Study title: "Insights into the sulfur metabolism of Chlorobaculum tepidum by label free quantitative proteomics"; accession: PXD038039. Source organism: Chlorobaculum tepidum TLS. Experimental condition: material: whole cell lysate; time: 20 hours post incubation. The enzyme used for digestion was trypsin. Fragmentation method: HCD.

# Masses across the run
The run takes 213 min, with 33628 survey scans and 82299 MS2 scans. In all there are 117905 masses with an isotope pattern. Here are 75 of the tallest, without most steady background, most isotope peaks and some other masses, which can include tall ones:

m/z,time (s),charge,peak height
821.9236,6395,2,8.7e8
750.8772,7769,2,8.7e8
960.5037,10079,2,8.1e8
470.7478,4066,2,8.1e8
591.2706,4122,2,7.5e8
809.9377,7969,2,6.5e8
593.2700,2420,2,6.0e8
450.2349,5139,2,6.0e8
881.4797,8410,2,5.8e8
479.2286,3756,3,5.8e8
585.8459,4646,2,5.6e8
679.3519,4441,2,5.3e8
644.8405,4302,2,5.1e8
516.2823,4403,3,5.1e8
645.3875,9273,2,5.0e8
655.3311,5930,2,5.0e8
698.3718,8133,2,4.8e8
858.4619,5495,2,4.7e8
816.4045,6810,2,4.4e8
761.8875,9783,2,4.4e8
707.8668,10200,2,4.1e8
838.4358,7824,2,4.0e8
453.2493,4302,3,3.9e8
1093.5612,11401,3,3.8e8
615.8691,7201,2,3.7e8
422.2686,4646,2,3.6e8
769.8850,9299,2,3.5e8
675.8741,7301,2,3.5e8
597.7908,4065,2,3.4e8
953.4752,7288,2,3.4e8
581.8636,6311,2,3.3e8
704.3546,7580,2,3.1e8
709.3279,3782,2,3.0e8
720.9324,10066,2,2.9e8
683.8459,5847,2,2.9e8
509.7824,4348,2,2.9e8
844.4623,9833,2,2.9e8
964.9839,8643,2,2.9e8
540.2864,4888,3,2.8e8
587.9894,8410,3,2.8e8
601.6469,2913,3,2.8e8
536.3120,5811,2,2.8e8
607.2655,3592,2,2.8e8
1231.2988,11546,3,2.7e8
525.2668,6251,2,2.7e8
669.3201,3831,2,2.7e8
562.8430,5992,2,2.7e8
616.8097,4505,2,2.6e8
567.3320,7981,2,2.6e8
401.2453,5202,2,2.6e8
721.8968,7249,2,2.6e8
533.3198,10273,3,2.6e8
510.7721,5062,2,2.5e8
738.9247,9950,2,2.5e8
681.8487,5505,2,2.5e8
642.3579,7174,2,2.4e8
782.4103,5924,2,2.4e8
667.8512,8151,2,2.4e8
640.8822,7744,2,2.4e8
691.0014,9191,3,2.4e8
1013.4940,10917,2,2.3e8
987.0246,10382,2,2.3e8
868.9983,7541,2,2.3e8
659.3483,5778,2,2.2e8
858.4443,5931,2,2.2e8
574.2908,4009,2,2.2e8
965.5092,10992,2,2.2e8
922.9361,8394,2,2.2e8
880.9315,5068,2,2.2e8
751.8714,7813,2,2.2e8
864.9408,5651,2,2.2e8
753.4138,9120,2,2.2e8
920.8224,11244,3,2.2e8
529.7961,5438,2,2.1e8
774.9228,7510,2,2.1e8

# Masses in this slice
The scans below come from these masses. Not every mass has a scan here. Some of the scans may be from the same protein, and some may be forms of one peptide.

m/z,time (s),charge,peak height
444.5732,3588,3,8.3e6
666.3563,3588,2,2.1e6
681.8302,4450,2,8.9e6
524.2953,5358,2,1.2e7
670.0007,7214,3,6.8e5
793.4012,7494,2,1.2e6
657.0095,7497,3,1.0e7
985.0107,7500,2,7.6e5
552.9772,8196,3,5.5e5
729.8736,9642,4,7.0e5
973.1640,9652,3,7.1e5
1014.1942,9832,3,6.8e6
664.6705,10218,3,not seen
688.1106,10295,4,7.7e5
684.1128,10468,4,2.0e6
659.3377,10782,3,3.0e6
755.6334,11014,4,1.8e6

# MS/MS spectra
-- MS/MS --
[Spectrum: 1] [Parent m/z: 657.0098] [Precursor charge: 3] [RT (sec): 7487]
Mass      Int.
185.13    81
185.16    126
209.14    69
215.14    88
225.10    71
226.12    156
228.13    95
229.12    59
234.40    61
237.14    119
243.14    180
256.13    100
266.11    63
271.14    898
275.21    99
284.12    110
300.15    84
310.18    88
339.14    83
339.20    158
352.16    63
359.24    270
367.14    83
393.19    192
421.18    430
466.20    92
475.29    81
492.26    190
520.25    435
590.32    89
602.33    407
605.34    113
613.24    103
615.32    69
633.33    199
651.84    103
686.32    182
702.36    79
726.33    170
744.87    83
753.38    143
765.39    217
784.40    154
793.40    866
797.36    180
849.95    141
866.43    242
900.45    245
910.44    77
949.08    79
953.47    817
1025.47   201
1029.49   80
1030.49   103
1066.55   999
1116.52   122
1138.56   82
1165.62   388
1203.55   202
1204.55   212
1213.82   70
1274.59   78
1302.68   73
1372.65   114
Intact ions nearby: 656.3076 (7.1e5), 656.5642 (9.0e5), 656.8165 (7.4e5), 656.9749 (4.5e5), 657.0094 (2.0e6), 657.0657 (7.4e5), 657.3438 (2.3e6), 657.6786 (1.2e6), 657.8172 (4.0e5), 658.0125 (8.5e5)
Fragment matches: int(AL) = 185.13 | int(HV-CO) = 209.14 | int(HV) = 237.14 | a3 = 243.14 | b3 = 271.14 | int(PAD) = 284.12 | int(DAL) = 300.15 | int(DHV) = 352.16 | y3 = 359.24 | int(PADH) = 421.18 | int(PADHV) = 520.25 | y6 = 602.33 | int(PADHVL) = 633.33 | y12++ = 651.84 | y14++ = 744.87 | y7 = 765.39 | y15-H2O++ = 784.40 | y15++ = 793.40 | y16++ = 849.95 | y8 = 866.43 | y9 = 953.47 | y10 = 1066.55 | y11 = 1165.62 | y12 = 1302.68
Peptide matches: {"GNVIPADHVLSTYGADALR": 0.99}
Protein: Leucine--tRNA ligase (leuS, Q8KBY2)
Looks chimeric with: GGLGDGHVM[+15.9949]IALDPASSEFYDAEKK (4+), giving b3 = 228.13 | y2 = 275.21 | y4 = 475.29 | y5 = 590.32 | y6 = 753.38 | y7 = 900.45 | y8 = 1029.49 | y9 = 1116.52 | y10 = 1203.55 | y11 = 1274.59

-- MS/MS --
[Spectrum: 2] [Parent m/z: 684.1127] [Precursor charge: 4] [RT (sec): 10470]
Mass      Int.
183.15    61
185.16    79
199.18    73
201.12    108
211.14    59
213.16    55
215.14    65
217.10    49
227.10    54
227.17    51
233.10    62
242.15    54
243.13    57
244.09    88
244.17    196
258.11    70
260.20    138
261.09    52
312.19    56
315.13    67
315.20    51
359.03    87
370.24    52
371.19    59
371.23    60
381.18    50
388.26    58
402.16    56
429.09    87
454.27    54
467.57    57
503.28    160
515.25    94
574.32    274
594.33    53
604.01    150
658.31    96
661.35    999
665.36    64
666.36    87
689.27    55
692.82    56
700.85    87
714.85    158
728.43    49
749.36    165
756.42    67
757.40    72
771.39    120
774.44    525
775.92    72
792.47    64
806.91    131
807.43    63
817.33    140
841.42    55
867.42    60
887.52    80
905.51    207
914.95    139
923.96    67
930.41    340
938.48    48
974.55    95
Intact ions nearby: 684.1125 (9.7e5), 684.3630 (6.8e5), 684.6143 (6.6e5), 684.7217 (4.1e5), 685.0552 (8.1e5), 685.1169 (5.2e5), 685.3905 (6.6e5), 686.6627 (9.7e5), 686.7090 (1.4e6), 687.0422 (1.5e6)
Fragment matches: int(II-CO) = 199.18 | int(SL) = 201.12 | int(II) = 227.17 | a2 = 233.10 | int(QI) = 242.15 | int(DQ) = 244.09 | int(EQ) = 258.11 | y2 = 260.20 | b2 = 261.09 | int(ADQ) = 315.13 | y3-H2O = 370.24 | int(EQI) = 371.19 | y3-NH3 = 371.23 | y3 = 388.26 | int(SADQ) = 402.16 | y4 = 503.28 | y5 = 574.32 | b10++ = 658.31 | y6 = 661.35 | b5 = 689.27 | b11++ = 714.85 | y7-H2O = 756.42 | b12++ = 771.39 | y7 = 774.44 | b13++ = 806.91 | b6 = 817.33 | y8 = 887.52 | b15-H2O++ = 914.95 | b15++ = 923.96 | b7 = 930.41 | y9 = 974.55
Peptide matches: {"MEQYHQIKEQIIAFSLLSADQLK": 0.99}
Protein: 2,3,4,5-tetrahydropyridine-2,6-dicarboxylate N-succinyltransferase (dapD, Q8KAA7)

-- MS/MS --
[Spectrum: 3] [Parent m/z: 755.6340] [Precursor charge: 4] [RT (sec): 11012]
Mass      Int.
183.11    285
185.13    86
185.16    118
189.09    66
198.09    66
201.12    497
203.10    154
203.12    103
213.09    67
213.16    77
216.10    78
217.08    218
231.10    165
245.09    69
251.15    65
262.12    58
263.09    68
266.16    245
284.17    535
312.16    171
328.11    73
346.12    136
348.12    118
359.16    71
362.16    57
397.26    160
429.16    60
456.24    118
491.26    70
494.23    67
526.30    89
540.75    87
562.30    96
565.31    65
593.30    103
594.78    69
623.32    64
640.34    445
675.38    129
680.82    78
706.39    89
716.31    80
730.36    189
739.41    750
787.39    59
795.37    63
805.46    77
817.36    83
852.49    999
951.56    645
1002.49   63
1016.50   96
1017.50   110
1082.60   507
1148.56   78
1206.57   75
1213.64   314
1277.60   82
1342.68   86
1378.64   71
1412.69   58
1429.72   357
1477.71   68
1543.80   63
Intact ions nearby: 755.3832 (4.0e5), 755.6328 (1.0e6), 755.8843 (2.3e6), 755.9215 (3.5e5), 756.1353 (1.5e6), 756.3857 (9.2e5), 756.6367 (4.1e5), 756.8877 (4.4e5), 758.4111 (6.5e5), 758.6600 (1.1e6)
Fragment matches: b2-H2O = 183.11 | int(AI) = 185.13 | int(VL-CO) = 185.16 | int(DT-CO) = 189.09 | int(NT-H2O) = 198.09 | b2 = 201.12 | int(TE-CO) = 203.10 | int(TE-H2O) = 213.09 | int(VL) = 213.16 | int(NT) = 216.10 | int(DT) = 217.08 | int(TE) = 231.10 | int(LH) = 251.15 | int(FN) = 262.12 | int(MM) = 263.09 | y2-H2O = 266.16 | y2 = 284.17 | b3-H2O = 312.16 | int(TED-H2O) = 328.11 | int(TED) = 346.12 | int(SEM) = 348.12 | int(TEQ) = 359.16 | int(MMV) = 362.16 | y3 = 397.26 | int(LVNE) = 456.24 | int(KFNT) = 491.26 | int(NELH) = 494.23 | y4 = 526.30 | y5-NH3 = 623.32 | y5 = 640.34 | b13-H2O++ = 730.36 | y6 = 739.41 | b14-NH3++ = 787.39 | y7 = 852.49 | y8 = 951.56 | y9 = 1082.60 | y10 = 1213.64 | y11 = 1342.68 | y12-NH3 = 1412.69 | y12 = 1429.72 | b13 = 1477.71
Peptide matches: {"VTEDTEQLKFNTAISEMMVLVNELHK": 0.99}
Protein: Leucine--tRNA ligase (leuS, Q8KBY2)

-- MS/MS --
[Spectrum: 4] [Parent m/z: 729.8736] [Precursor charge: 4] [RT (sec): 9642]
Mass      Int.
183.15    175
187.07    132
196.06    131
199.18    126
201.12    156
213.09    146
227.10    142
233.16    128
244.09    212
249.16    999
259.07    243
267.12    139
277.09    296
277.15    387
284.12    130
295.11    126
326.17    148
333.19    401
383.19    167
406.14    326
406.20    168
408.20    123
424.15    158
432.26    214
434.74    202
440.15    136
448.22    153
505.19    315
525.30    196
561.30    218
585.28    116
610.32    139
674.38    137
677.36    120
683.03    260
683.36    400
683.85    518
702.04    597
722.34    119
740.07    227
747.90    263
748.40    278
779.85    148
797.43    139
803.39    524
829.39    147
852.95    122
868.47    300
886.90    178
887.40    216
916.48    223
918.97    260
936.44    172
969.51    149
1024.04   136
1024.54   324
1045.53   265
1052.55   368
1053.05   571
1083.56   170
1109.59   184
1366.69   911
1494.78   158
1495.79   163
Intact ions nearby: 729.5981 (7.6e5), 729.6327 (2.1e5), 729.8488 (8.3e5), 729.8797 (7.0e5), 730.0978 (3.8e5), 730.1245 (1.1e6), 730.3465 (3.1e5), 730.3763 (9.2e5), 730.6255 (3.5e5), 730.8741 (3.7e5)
Fragment matches: int(EG) = 187.07 | int(IS) = 201.12 | int(DQ) = 244.09 | a2 = 249.16 | int(EM[+15.9949]-H2O) = 259.07 | int(M[+15.9949]F-CO) = 267.12 | int(EM[+15.9949]) = 277.09 | b2 = 277.15 | int(M[+15.9949]F) = 295.11 | int(PLD) = 326.17 | int(GPLD) = 383.19 | int(EM[+15.9949]F-H2O) = 406.14 | b3 = 406.20 | int(M[+15.9949]FL) = 408.20 | int(EM[+15.9949]F) = 424.15 | y4 = 432.26 | y8++ = 434.74 | int(YEM[+15.9949]) = 440.15 | y5 = 561.30 | y6 = 674.38 | y18+++ = 683.03 | y18+++ M+1 = 683.36 | y12++ = 683.85 | y19+++ = 702.04 | y13++ = 747.90 | y13++ M+1 = 748.40 | y14++ = 797.43 | y15-NH3++ = 852.95 | y8 = 868.47 | y16++ = 918.97 | y9 = 969.51 | y18++ = 1024.04 | y18++ M+1 = 1024.54 | y19++ = 1052.55 | y19++ M+1 = 1053.05 | y10 = 1083.56 | y12 = 1366.69 | y13 = 1494.78 | y13 M+1 = 1495.79
Peptide matches: {"LYEM[+15.9949]FLGPLDQVKPWNTHGIEGISR": 0.99}
Protein: Leucine--tRNA ligase (leuS, Q8KBY2)

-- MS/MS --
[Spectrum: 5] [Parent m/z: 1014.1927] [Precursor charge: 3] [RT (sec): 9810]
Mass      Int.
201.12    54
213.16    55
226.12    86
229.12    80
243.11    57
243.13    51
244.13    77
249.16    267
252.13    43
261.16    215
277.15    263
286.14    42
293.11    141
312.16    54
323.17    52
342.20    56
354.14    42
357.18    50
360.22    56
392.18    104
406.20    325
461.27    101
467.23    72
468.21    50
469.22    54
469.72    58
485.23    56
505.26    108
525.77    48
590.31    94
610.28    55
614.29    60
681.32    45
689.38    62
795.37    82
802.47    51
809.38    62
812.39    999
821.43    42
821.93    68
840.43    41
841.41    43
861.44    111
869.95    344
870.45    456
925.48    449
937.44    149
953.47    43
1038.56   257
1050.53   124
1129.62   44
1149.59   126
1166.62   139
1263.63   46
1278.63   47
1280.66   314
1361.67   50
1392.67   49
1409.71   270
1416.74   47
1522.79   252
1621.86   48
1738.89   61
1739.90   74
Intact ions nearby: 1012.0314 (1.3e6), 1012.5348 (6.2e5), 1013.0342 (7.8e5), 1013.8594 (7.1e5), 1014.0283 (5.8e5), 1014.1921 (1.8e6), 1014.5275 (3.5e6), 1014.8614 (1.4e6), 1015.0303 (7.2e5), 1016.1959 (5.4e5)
Fragment matches: no assignments
Peptide matches: unknown
Several fragments fit a peptide of similar m/z: LYEVLENQIIPTFYER (2+), giving b2 = 277.15 | b3 = 406.20 | y3 = 467.23 | b4 = 505.26 | y4 = 614.29 | y6 = 812.39 | b7 = 861.44 | y7 = 925.48 | y8 = 1038.56 | y9 = 1166.62 | y10 = 1280.66 | y11 = 1409.71 | y12 = 1522.79 | y13 = 1621.86

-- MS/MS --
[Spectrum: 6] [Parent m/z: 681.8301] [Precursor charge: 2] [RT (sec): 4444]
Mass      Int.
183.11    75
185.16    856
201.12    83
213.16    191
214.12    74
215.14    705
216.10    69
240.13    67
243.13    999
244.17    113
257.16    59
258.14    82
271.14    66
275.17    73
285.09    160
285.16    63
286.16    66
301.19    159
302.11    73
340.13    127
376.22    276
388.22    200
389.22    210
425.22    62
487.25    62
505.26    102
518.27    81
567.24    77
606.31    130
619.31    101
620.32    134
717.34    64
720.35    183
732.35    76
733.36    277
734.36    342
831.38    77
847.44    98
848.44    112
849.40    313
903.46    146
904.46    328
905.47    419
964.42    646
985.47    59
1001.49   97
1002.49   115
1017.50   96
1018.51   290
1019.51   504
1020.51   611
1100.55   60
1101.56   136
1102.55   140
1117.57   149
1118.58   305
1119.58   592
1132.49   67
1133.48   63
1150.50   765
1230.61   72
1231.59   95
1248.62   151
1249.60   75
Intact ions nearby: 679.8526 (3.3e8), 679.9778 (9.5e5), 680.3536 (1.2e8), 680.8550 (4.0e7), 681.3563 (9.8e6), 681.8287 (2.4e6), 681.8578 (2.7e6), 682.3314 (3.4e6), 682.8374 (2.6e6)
Fragment matches: a2 = 185.16 | b2 = 213.16 | y2-H2O = 257.16 | y2-NH3 = 258.14 | y2 = 275.17 | y3 = 376.22 | y4-H2O = 487.25 | y4 = 505.26 | y9-NH3++ = 567.24 | y5 = 606.31 | y6 = 720.35 | y7-H2O = 831.38 | y7 = 849.40 | y8 = 964.42 | y9-H2O = 1132.49 | y9-NH3 = 1133.48 | y9 = 1150.50
Peptide matches: {"LVWDENTETQK": 0.99}
Protein: Leucine--tRNA ligase (leuS, Q8KBY2)

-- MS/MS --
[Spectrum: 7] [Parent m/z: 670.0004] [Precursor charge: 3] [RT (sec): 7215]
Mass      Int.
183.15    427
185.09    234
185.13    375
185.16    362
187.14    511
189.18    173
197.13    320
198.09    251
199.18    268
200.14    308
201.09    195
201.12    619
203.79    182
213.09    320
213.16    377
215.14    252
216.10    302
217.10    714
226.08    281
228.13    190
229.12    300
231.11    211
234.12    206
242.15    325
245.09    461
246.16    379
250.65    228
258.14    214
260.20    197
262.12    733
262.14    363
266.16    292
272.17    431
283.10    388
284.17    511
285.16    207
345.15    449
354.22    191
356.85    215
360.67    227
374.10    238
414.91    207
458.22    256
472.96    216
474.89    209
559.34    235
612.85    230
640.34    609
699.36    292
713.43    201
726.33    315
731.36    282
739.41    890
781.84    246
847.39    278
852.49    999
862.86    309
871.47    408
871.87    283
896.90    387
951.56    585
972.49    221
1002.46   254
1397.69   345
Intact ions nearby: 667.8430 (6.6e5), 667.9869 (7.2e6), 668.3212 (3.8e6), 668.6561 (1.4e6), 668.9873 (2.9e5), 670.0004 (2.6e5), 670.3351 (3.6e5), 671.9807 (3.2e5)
Relative to scan 3, the neutral mass is about 1011.53 Da lighter. Recurring here: scan 3's y2, y5, y6, y7 and y8.
Fragment matches: a2 = 234.12 | b2-NH3 = 245.09 | b2 = 262.12 | y2-H2O = 266.16 | y2 = 284.17 | b3-H2O = 345.15 | y5 = 640.34 | y12-CH4SO++ = 699.36 | y12++ = 731.36 | y6 = 739.41 | y7 = 852.49 | y8 = 951.56
Peptide matches: {"FNTAISEM[+15.9949]M[+15.9949]VLVNELHK": 0.90}
Protein: Leucine--tRNA ligase (leuS, Q8KBY2)

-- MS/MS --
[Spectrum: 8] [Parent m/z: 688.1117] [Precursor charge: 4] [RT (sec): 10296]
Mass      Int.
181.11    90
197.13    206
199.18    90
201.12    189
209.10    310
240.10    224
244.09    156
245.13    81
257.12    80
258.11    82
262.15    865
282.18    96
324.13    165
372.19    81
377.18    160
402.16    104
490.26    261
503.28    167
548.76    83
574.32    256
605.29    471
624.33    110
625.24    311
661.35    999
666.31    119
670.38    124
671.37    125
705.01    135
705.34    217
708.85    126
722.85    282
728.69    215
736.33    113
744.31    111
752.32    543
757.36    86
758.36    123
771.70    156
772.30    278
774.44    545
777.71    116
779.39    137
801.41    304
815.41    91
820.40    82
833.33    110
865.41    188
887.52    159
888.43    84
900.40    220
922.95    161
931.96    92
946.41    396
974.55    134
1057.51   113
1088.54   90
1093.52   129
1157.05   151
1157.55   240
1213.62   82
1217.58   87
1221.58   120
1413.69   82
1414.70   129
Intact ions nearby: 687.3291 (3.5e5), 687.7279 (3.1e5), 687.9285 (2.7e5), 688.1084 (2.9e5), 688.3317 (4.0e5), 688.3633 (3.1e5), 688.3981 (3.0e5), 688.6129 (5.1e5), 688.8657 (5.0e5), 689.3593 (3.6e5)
Relative to scan 2, this peptide measures about 16.00 Da heavier. Recurring here: that scan's y4, y5, y6, y7, y8 and y9. Shifted by that mass, divided by the ion's charge: that scan's b6 to 833.33, b7 to 946.41, b10++ to 666.31, b11++ to 722.85, b12++ to 779.39.
Fragment matches: int(SADQ) = 402.16 | y4 = 503.28 | y5 = 574.32 | y6 = 661.35 | b10++ = 666.31 | b11++ = 722.85 | y7 = 774.44 | b12++ = 779.39 | b6 = 833.33 | y8 = 887.52 | b14++ = 888.43 | b15-H2O++ = 922.95 | b15++ = 931.96 | b7 = 946.41 | y9 = 974.55
Peptide matches: {"M[+15.9949]EQYHQIKEQIIAFSLLSADQLK": 0.99}
Protein: 2,3,4,5-tetrahydropyridine-2,6-dicarboxylate N-succinyltransferase (dapD, Q8KAA7)

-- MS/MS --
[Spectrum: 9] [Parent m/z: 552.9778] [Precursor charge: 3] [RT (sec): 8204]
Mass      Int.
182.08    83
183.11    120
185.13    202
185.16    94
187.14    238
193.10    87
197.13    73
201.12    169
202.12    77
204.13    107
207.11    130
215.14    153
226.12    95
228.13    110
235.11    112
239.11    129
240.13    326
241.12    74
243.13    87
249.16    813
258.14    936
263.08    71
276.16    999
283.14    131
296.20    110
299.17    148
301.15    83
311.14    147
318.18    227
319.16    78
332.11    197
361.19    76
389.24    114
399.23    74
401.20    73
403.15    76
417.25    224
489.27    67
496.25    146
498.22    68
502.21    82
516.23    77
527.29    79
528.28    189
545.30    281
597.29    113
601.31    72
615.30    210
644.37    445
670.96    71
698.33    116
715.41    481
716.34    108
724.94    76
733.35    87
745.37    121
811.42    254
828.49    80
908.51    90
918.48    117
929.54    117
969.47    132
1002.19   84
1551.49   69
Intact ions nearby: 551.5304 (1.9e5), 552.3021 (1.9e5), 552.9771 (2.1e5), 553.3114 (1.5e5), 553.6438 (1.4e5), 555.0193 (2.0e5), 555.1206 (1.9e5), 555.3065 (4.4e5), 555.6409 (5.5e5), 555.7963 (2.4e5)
Fragment matches: b2 = 185.13 | y2 = 204.13 | int(AVQ) = 299.17 | y3-NH3 = 301.15 | y3 = 318.18 | int(TDD) = 332.11 | b4 = 401.20 | int(ATDD) = 403.15 | y4 = 417.25 | b5-H2O = 498.22 | b5 = 516.23 | y5-NH3 = 528.28 | y5 = 545.30 | b6-H2O = 597.29 | b6 = 615.30 | y6 = 644.37 | y7 = 715.41 | b8-H2O = 811.42 | y8 = 828.49 | y9 = 929.54
Peptide matches: {"LATDDVLTIAVQVNGK": 0.99}
Protein: Leucine--tRNA ligase (leuS, Q8KBY2)

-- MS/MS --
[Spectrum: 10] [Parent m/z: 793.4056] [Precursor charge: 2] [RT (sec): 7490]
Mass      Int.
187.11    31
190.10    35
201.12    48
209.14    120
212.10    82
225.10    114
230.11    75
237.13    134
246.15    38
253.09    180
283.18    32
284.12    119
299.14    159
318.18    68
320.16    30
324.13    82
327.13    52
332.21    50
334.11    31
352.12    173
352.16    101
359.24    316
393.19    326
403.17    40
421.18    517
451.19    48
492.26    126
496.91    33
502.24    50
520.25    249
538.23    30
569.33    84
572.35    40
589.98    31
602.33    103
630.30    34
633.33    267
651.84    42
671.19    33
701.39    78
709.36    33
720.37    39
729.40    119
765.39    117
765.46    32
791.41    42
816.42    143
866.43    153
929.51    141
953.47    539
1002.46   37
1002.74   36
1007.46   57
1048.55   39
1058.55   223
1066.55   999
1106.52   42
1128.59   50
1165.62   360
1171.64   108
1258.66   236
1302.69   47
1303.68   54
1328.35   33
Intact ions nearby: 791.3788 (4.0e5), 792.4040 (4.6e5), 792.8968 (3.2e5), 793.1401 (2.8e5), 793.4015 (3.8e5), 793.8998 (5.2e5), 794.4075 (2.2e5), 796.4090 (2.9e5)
Compared with scan 1, the neutral mass is about 383.21 Da lighter. Shared peaks include scan 1's y6, y7, y8, y9, y10, y11, y12 and y12++.
Fragment matches: int(LS) = 201.12 | int(HV-CO) = 209.14 | int(DH-CO) = 225.10 | int(HV) = 237.13 | int(DH) = 253.09 | b3 = 284.12 | int(ADH) = 324.13 | int(DHV) = 352.16 | y3 = 359.24 | a4 = 393.19 | b4-H2O = 403.17 | b4 = 421.18 | a5 = 492.26 | b5-H2O = 502.24 | b5 = 520.25 | y6 = 602.33 | b6 = 633.33 | y12++ = 651.84 | y13++ = 709.36 | b7 = 720.37 | y7 = 765.39 | y8 = 866.43 | y9 = 953.47 | y10-H2O = 1048.55 | y10 = 1066.55 | y11 = 1165.62 | y12 = 1302.69
Peptide matches: {"PADHVLSTYGADALR": 0.99}
Protein: Leucine--tRNA ligase (leuS, Q8KBY2)

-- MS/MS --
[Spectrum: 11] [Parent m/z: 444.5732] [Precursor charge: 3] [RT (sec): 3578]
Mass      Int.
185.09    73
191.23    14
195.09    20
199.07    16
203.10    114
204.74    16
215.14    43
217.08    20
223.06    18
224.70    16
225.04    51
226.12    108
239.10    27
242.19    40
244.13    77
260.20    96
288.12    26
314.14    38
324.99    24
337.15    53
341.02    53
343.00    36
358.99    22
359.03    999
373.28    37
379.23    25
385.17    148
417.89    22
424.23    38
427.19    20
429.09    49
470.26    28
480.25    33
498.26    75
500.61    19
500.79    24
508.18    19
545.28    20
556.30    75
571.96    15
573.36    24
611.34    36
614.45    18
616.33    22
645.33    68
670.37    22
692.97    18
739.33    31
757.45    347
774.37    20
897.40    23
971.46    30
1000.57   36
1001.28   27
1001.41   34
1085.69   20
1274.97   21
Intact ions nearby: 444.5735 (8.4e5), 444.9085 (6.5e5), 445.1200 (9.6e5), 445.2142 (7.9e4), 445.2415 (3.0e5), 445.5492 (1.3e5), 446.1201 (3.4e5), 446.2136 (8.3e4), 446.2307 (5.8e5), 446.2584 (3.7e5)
Fragment matches: b2-H2O = 185.09 | b2 = 203.10 | y2-H2O = 242.19 | y2 = 260.20 | int(SEA) = 288.12 | b3-H2O = 314.14 | y3 = 373.28 | y7++ = 379.23 | int(PSEA) = 385.17 | int(PSEAI) = 498.26 | y9++ = 500.79 | y10-H2O++ = 556.30 | y5 = 573.36 | int(PSEAIL) = 611.34 | y7 = 757.45 | y9 = 1000.57
Peptide matches: {"TTEDKPSEAILK": 0.99}
Protein: Leucine--tRNA ligase (leuS, Q8KBY2)

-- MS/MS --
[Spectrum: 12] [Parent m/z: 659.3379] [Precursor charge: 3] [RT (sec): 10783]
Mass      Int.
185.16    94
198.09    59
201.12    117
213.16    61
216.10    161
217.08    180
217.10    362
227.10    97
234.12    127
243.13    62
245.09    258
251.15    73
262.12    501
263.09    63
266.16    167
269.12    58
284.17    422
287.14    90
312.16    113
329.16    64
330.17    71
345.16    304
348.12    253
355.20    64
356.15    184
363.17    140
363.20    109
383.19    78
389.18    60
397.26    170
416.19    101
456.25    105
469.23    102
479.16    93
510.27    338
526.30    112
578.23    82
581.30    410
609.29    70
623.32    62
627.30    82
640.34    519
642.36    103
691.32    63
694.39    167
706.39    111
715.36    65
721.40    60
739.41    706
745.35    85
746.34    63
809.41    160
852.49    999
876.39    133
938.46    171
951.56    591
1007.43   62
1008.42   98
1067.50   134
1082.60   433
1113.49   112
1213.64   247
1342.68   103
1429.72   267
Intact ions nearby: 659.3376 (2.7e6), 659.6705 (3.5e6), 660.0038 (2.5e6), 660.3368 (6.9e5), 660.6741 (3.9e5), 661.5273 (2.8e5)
Against scan 7, this peptide measures about 31.99 Da lighter. Shared peaks include that scan's b2, y2, y5, y6, y7 and y8. Moved by the same mass, divided by the ion's charge: that scan's y12++ to 715.36.
Fragment matches: int(VL-CO) = 185.16 | int(NT-H2O) = 198.09 | int(IS) = 201.12 | int(VL) = 213.16 | int(NT) = 216.10 | int(SE) = 217.08 | a2 = 234.12 | int(EL) = 243.13 | b2-NH3 = 245.09 | int(LH) = 251.15 | b2 = 262.12 | int(MM) = 263.09 | y2-H2O = 266.16 | int(NTA-H2O) = 269.12 | y2 = 284.17 | int(NTA) = 287.14 | int(ISE-H2O) = 312.16 | int(ISE) = 330.17 | b3-H2O = 345.16 | int(SEM) = 348.12 | b3 = 363.17 | y3 = 397.26 | b4-H2O = 416.19 | int(LVNE) = 456.25 | int(SEMM) = 479.16 | y4 = 526.30 | y5-NH3 = 623.32 | y5 = 640.34 | y12++ = 715.36 | y6-H2O = 721.40 | y6 = 739.41 | b7-H2O = 745.35 | b7-NH3 = 746.34 | y7 = 852.49 | b8-H2O = 876.39 | y8 = 951.56 | b9-H2O = 1007.43 | b9-NH3 = 1008.42 | y9 = 1082.60 | y10 = 1213.64 | y11 = 1342.68 | y12 = 1429.72
Peptide matches: {"FNTAISEMMVLVNELHK": 0.99}
Protein: Leucine--tRNA ligase (leuS, Q8KBY2)
Looks chimeric with: GLPEEISALEEDLAFTSR (3+), giving y3 = 363.20 | y4 = 510.27 | y5 = 581.30 | y6 = 694.39 | y7 = 809.41 | y8 = 938.46 | y9 = 1067.50

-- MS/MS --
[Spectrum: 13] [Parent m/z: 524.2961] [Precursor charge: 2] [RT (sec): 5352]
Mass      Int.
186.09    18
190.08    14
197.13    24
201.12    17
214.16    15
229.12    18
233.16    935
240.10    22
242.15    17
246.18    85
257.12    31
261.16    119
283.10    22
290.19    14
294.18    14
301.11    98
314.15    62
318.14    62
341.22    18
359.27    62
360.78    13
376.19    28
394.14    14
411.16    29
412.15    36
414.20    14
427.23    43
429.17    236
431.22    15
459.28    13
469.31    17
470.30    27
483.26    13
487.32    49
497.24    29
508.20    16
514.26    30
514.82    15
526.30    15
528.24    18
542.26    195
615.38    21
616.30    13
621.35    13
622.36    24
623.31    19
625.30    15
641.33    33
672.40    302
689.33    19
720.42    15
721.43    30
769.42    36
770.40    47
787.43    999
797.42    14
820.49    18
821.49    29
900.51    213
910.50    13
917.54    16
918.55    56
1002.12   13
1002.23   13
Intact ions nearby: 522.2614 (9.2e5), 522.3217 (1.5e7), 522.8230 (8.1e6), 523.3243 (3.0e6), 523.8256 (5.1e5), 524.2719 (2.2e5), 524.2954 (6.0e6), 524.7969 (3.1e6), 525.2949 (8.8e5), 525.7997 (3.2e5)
Fragment matches: int(GQ) = 186.09 | int(LD-CO) = 201.12 | int(QI-CO) = 214.16 | int(LD) = 229.12 | a2 = 233.16 | int(QI) = 242.15 | y2 = 246.18 | int(QQ) = 257.12 | b2 = 261.16 | int(DGQ) = 301.11 | int(GQQ) = 314.15 | int(QIV) = 341.22 | y3 = 359.27 | b3 = 376.19 | int(LDGQ) = 414.20 | int(GQQI) = 427.23 | int(DGQQ) = 429.17 | y4-H2O = 469.31 | y4-NH3 = 470.30 | y4 = 487.32 | y5 = 615.38 | y6 = 672.40 | b6 = 689.33 | y7-H2O = 769.42 | y7-NH3 = 770.40 | y7 = 787.43 | y8 = 900.51
Peptide matches: {"FLDGQQIVK": 0.99}
Protein: Leucine--tRNA ligase (leuS, Q8KBY2)

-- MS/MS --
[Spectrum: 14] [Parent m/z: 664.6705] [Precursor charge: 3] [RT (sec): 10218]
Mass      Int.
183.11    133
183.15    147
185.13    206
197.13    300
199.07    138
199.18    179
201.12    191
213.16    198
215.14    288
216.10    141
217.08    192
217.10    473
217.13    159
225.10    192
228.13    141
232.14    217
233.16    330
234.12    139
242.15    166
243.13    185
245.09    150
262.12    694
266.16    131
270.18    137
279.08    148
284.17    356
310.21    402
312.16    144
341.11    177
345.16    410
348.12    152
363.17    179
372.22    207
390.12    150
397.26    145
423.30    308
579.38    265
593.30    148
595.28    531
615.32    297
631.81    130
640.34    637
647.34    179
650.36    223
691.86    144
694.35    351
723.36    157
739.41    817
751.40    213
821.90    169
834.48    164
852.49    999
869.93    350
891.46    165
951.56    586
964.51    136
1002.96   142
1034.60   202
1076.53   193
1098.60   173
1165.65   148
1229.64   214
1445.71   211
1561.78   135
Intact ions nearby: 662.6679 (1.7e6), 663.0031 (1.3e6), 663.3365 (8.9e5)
Relative to scan 7, the neutral mass is about 15.99 Da lighter. Recurring here: scan 7's b2, y2, y5, y6, y7 and y8. Shifted by that mass, divided by the ion's charge: scan 7's y12++ to 723.36.
Fragment matches: int(IS-H2O) = 183.11 | int(AI) = 185.13 | int(SE-H2O) = 199.07 | int(IS) = 201.12 | int(VL) = 213.16 | int(EL-CO) = 215.14 | int(NT) = 216.10 | int(SE) = 217.08 | a2 = 234.12 | int(EL) = 243.13 | b2-NH3 = 245.09 | b2 = 262.12 | y2-H2O = 266.16 | int(MM[+15.9949]) = 279.08 | y2 = 284.17 | b3-H2O = 345.16 | int(SEM) = 348.12 | b3 = 363.17 | y3 = 397.26 | y10++ = 615.32 | y5 = 640.34 | y12++ = 723.36 | y6 = 739.41 | y7-H2O = 834.48 | y7 = 852.49 | y8 = 951.56 | y9-CH4SO = 1034.60 | y9 = 1098.60 | y10-CH4SO = 1165.65 | y10 = 1229.64 | y12 = 1445.71
Peptide matches: {"FNTAISEMM[+15.9949]VLVNELHK": 0.90, "FNTAISEM[+15.9949]MVLVNELHK": 0.05}
Same sequence; the site is what is uncertain.
Protein: Leucine--tRNA ligase (leuS, Q8KBY2)

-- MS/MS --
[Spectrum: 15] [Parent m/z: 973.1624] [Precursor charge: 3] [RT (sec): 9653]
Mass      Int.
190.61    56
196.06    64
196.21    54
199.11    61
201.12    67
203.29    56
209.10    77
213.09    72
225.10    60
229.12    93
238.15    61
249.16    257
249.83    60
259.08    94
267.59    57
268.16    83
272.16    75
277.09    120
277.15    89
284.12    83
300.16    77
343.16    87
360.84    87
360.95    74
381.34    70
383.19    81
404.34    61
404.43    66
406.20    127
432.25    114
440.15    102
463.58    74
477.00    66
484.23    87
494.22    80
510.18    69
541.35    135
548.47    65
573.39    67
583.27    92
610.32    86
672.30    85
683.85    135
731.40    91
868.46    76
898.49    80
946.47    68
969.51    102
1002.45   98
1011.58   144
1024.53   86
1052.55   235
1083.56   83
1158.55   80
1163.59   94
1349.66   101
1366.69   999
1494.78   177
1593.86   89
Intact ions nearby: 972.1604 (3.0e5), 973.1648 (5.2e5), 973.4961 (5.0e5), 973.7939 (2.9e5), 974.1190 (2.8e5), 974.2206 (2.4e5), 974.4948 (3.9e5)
Fragment matches: int(IS) = 201.12 | int(LD) = 229.12 | a2 = 249.16 | int(EM[+15.9949]-H2O) = 259.08 | int(LGP) = 268.16 | int(EM[+15.9949]) = 277.09 | b2 = 277.15 | int(GIE) = 300.16 | int(DQV) = 343.16 | int(GPLD) = 383.19 | b3 = 406.20 | y4 = 432.25 | int(YEM[+15.9949]) = 440.15 | y12++ = 683.85 | y7 = 731.40 | y8 = 868.46 | y9 = 969.51 | y19++ = 1052.55 | y10 = 1083.56 | y12-NH3 = 1349.66 | y12 = 1366.69 | y13 = 1494.78 | y14 = 1593.86
Peptide matches: {"LYEM[+15.9949]FLGPLDQVKPWNTHGIEGISR isolated at M+1": 0.90}
Protein: Leucine--tRNA ligase (leuS, Q8KBY2)

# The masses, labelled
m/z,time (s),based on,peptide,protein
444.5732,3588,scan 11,TTEDKPSEAILK,leuS
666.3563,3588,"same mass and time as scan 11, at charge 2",TTEDKPSEAILK,leuS
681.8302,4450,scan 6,LVWDENTETQK,leuS
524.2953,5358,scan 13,FLDGQQIVK,leuS
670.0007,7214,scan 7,FNTAISEM[+15.9949]M[+15.9949]VLVNELHK,leuS
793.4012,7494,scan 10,PADHVLSTYGADALR,leuS
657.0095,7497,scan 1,GNVIPADHVLSTYGADALR,leuS
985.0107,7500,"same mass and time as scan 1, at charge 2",GNVIPADHVLSTYGADALR,leuS
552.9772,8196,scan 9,LATDDVLTIAVQVNGK,leuS
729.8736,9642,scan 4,LYEM[+15.9949]FLGPLDQVKPWNTHGIEGISR,leuS
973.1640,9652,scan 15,LYEM[+15.9949]FLGPLDQVKPWNTHGIEGISR isolated at M+1,leuS
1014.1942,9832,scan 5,unlabelled,-
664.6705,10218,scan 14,FNTAISEMM[+15.9949]VLVNELHK (site uncertain),leuS
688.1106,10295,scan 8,M[+15.9949]EQYHQIKEQIIAFSLLSADQLK,dapD
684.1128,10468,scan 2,MEQYHQIKEQIIAFSLLSADQLK,dapD
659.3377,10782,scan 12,FNTAISEMMVLVNELHK,leuS
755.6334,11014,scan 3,VTEDTEQLKFNTAISEMMVLVNELHK,leuS

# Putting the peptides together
- Scans 1, 3, 4, 6, 7, 9, 10, 11, 12, 13, 14 and 15: 9 peptides of Leucine--tRNA ligase (leuS, Q8KBY2). These scans cover residues 582-625, 633-655, 664-689, 738-753 and 782-790 of its 807 residues.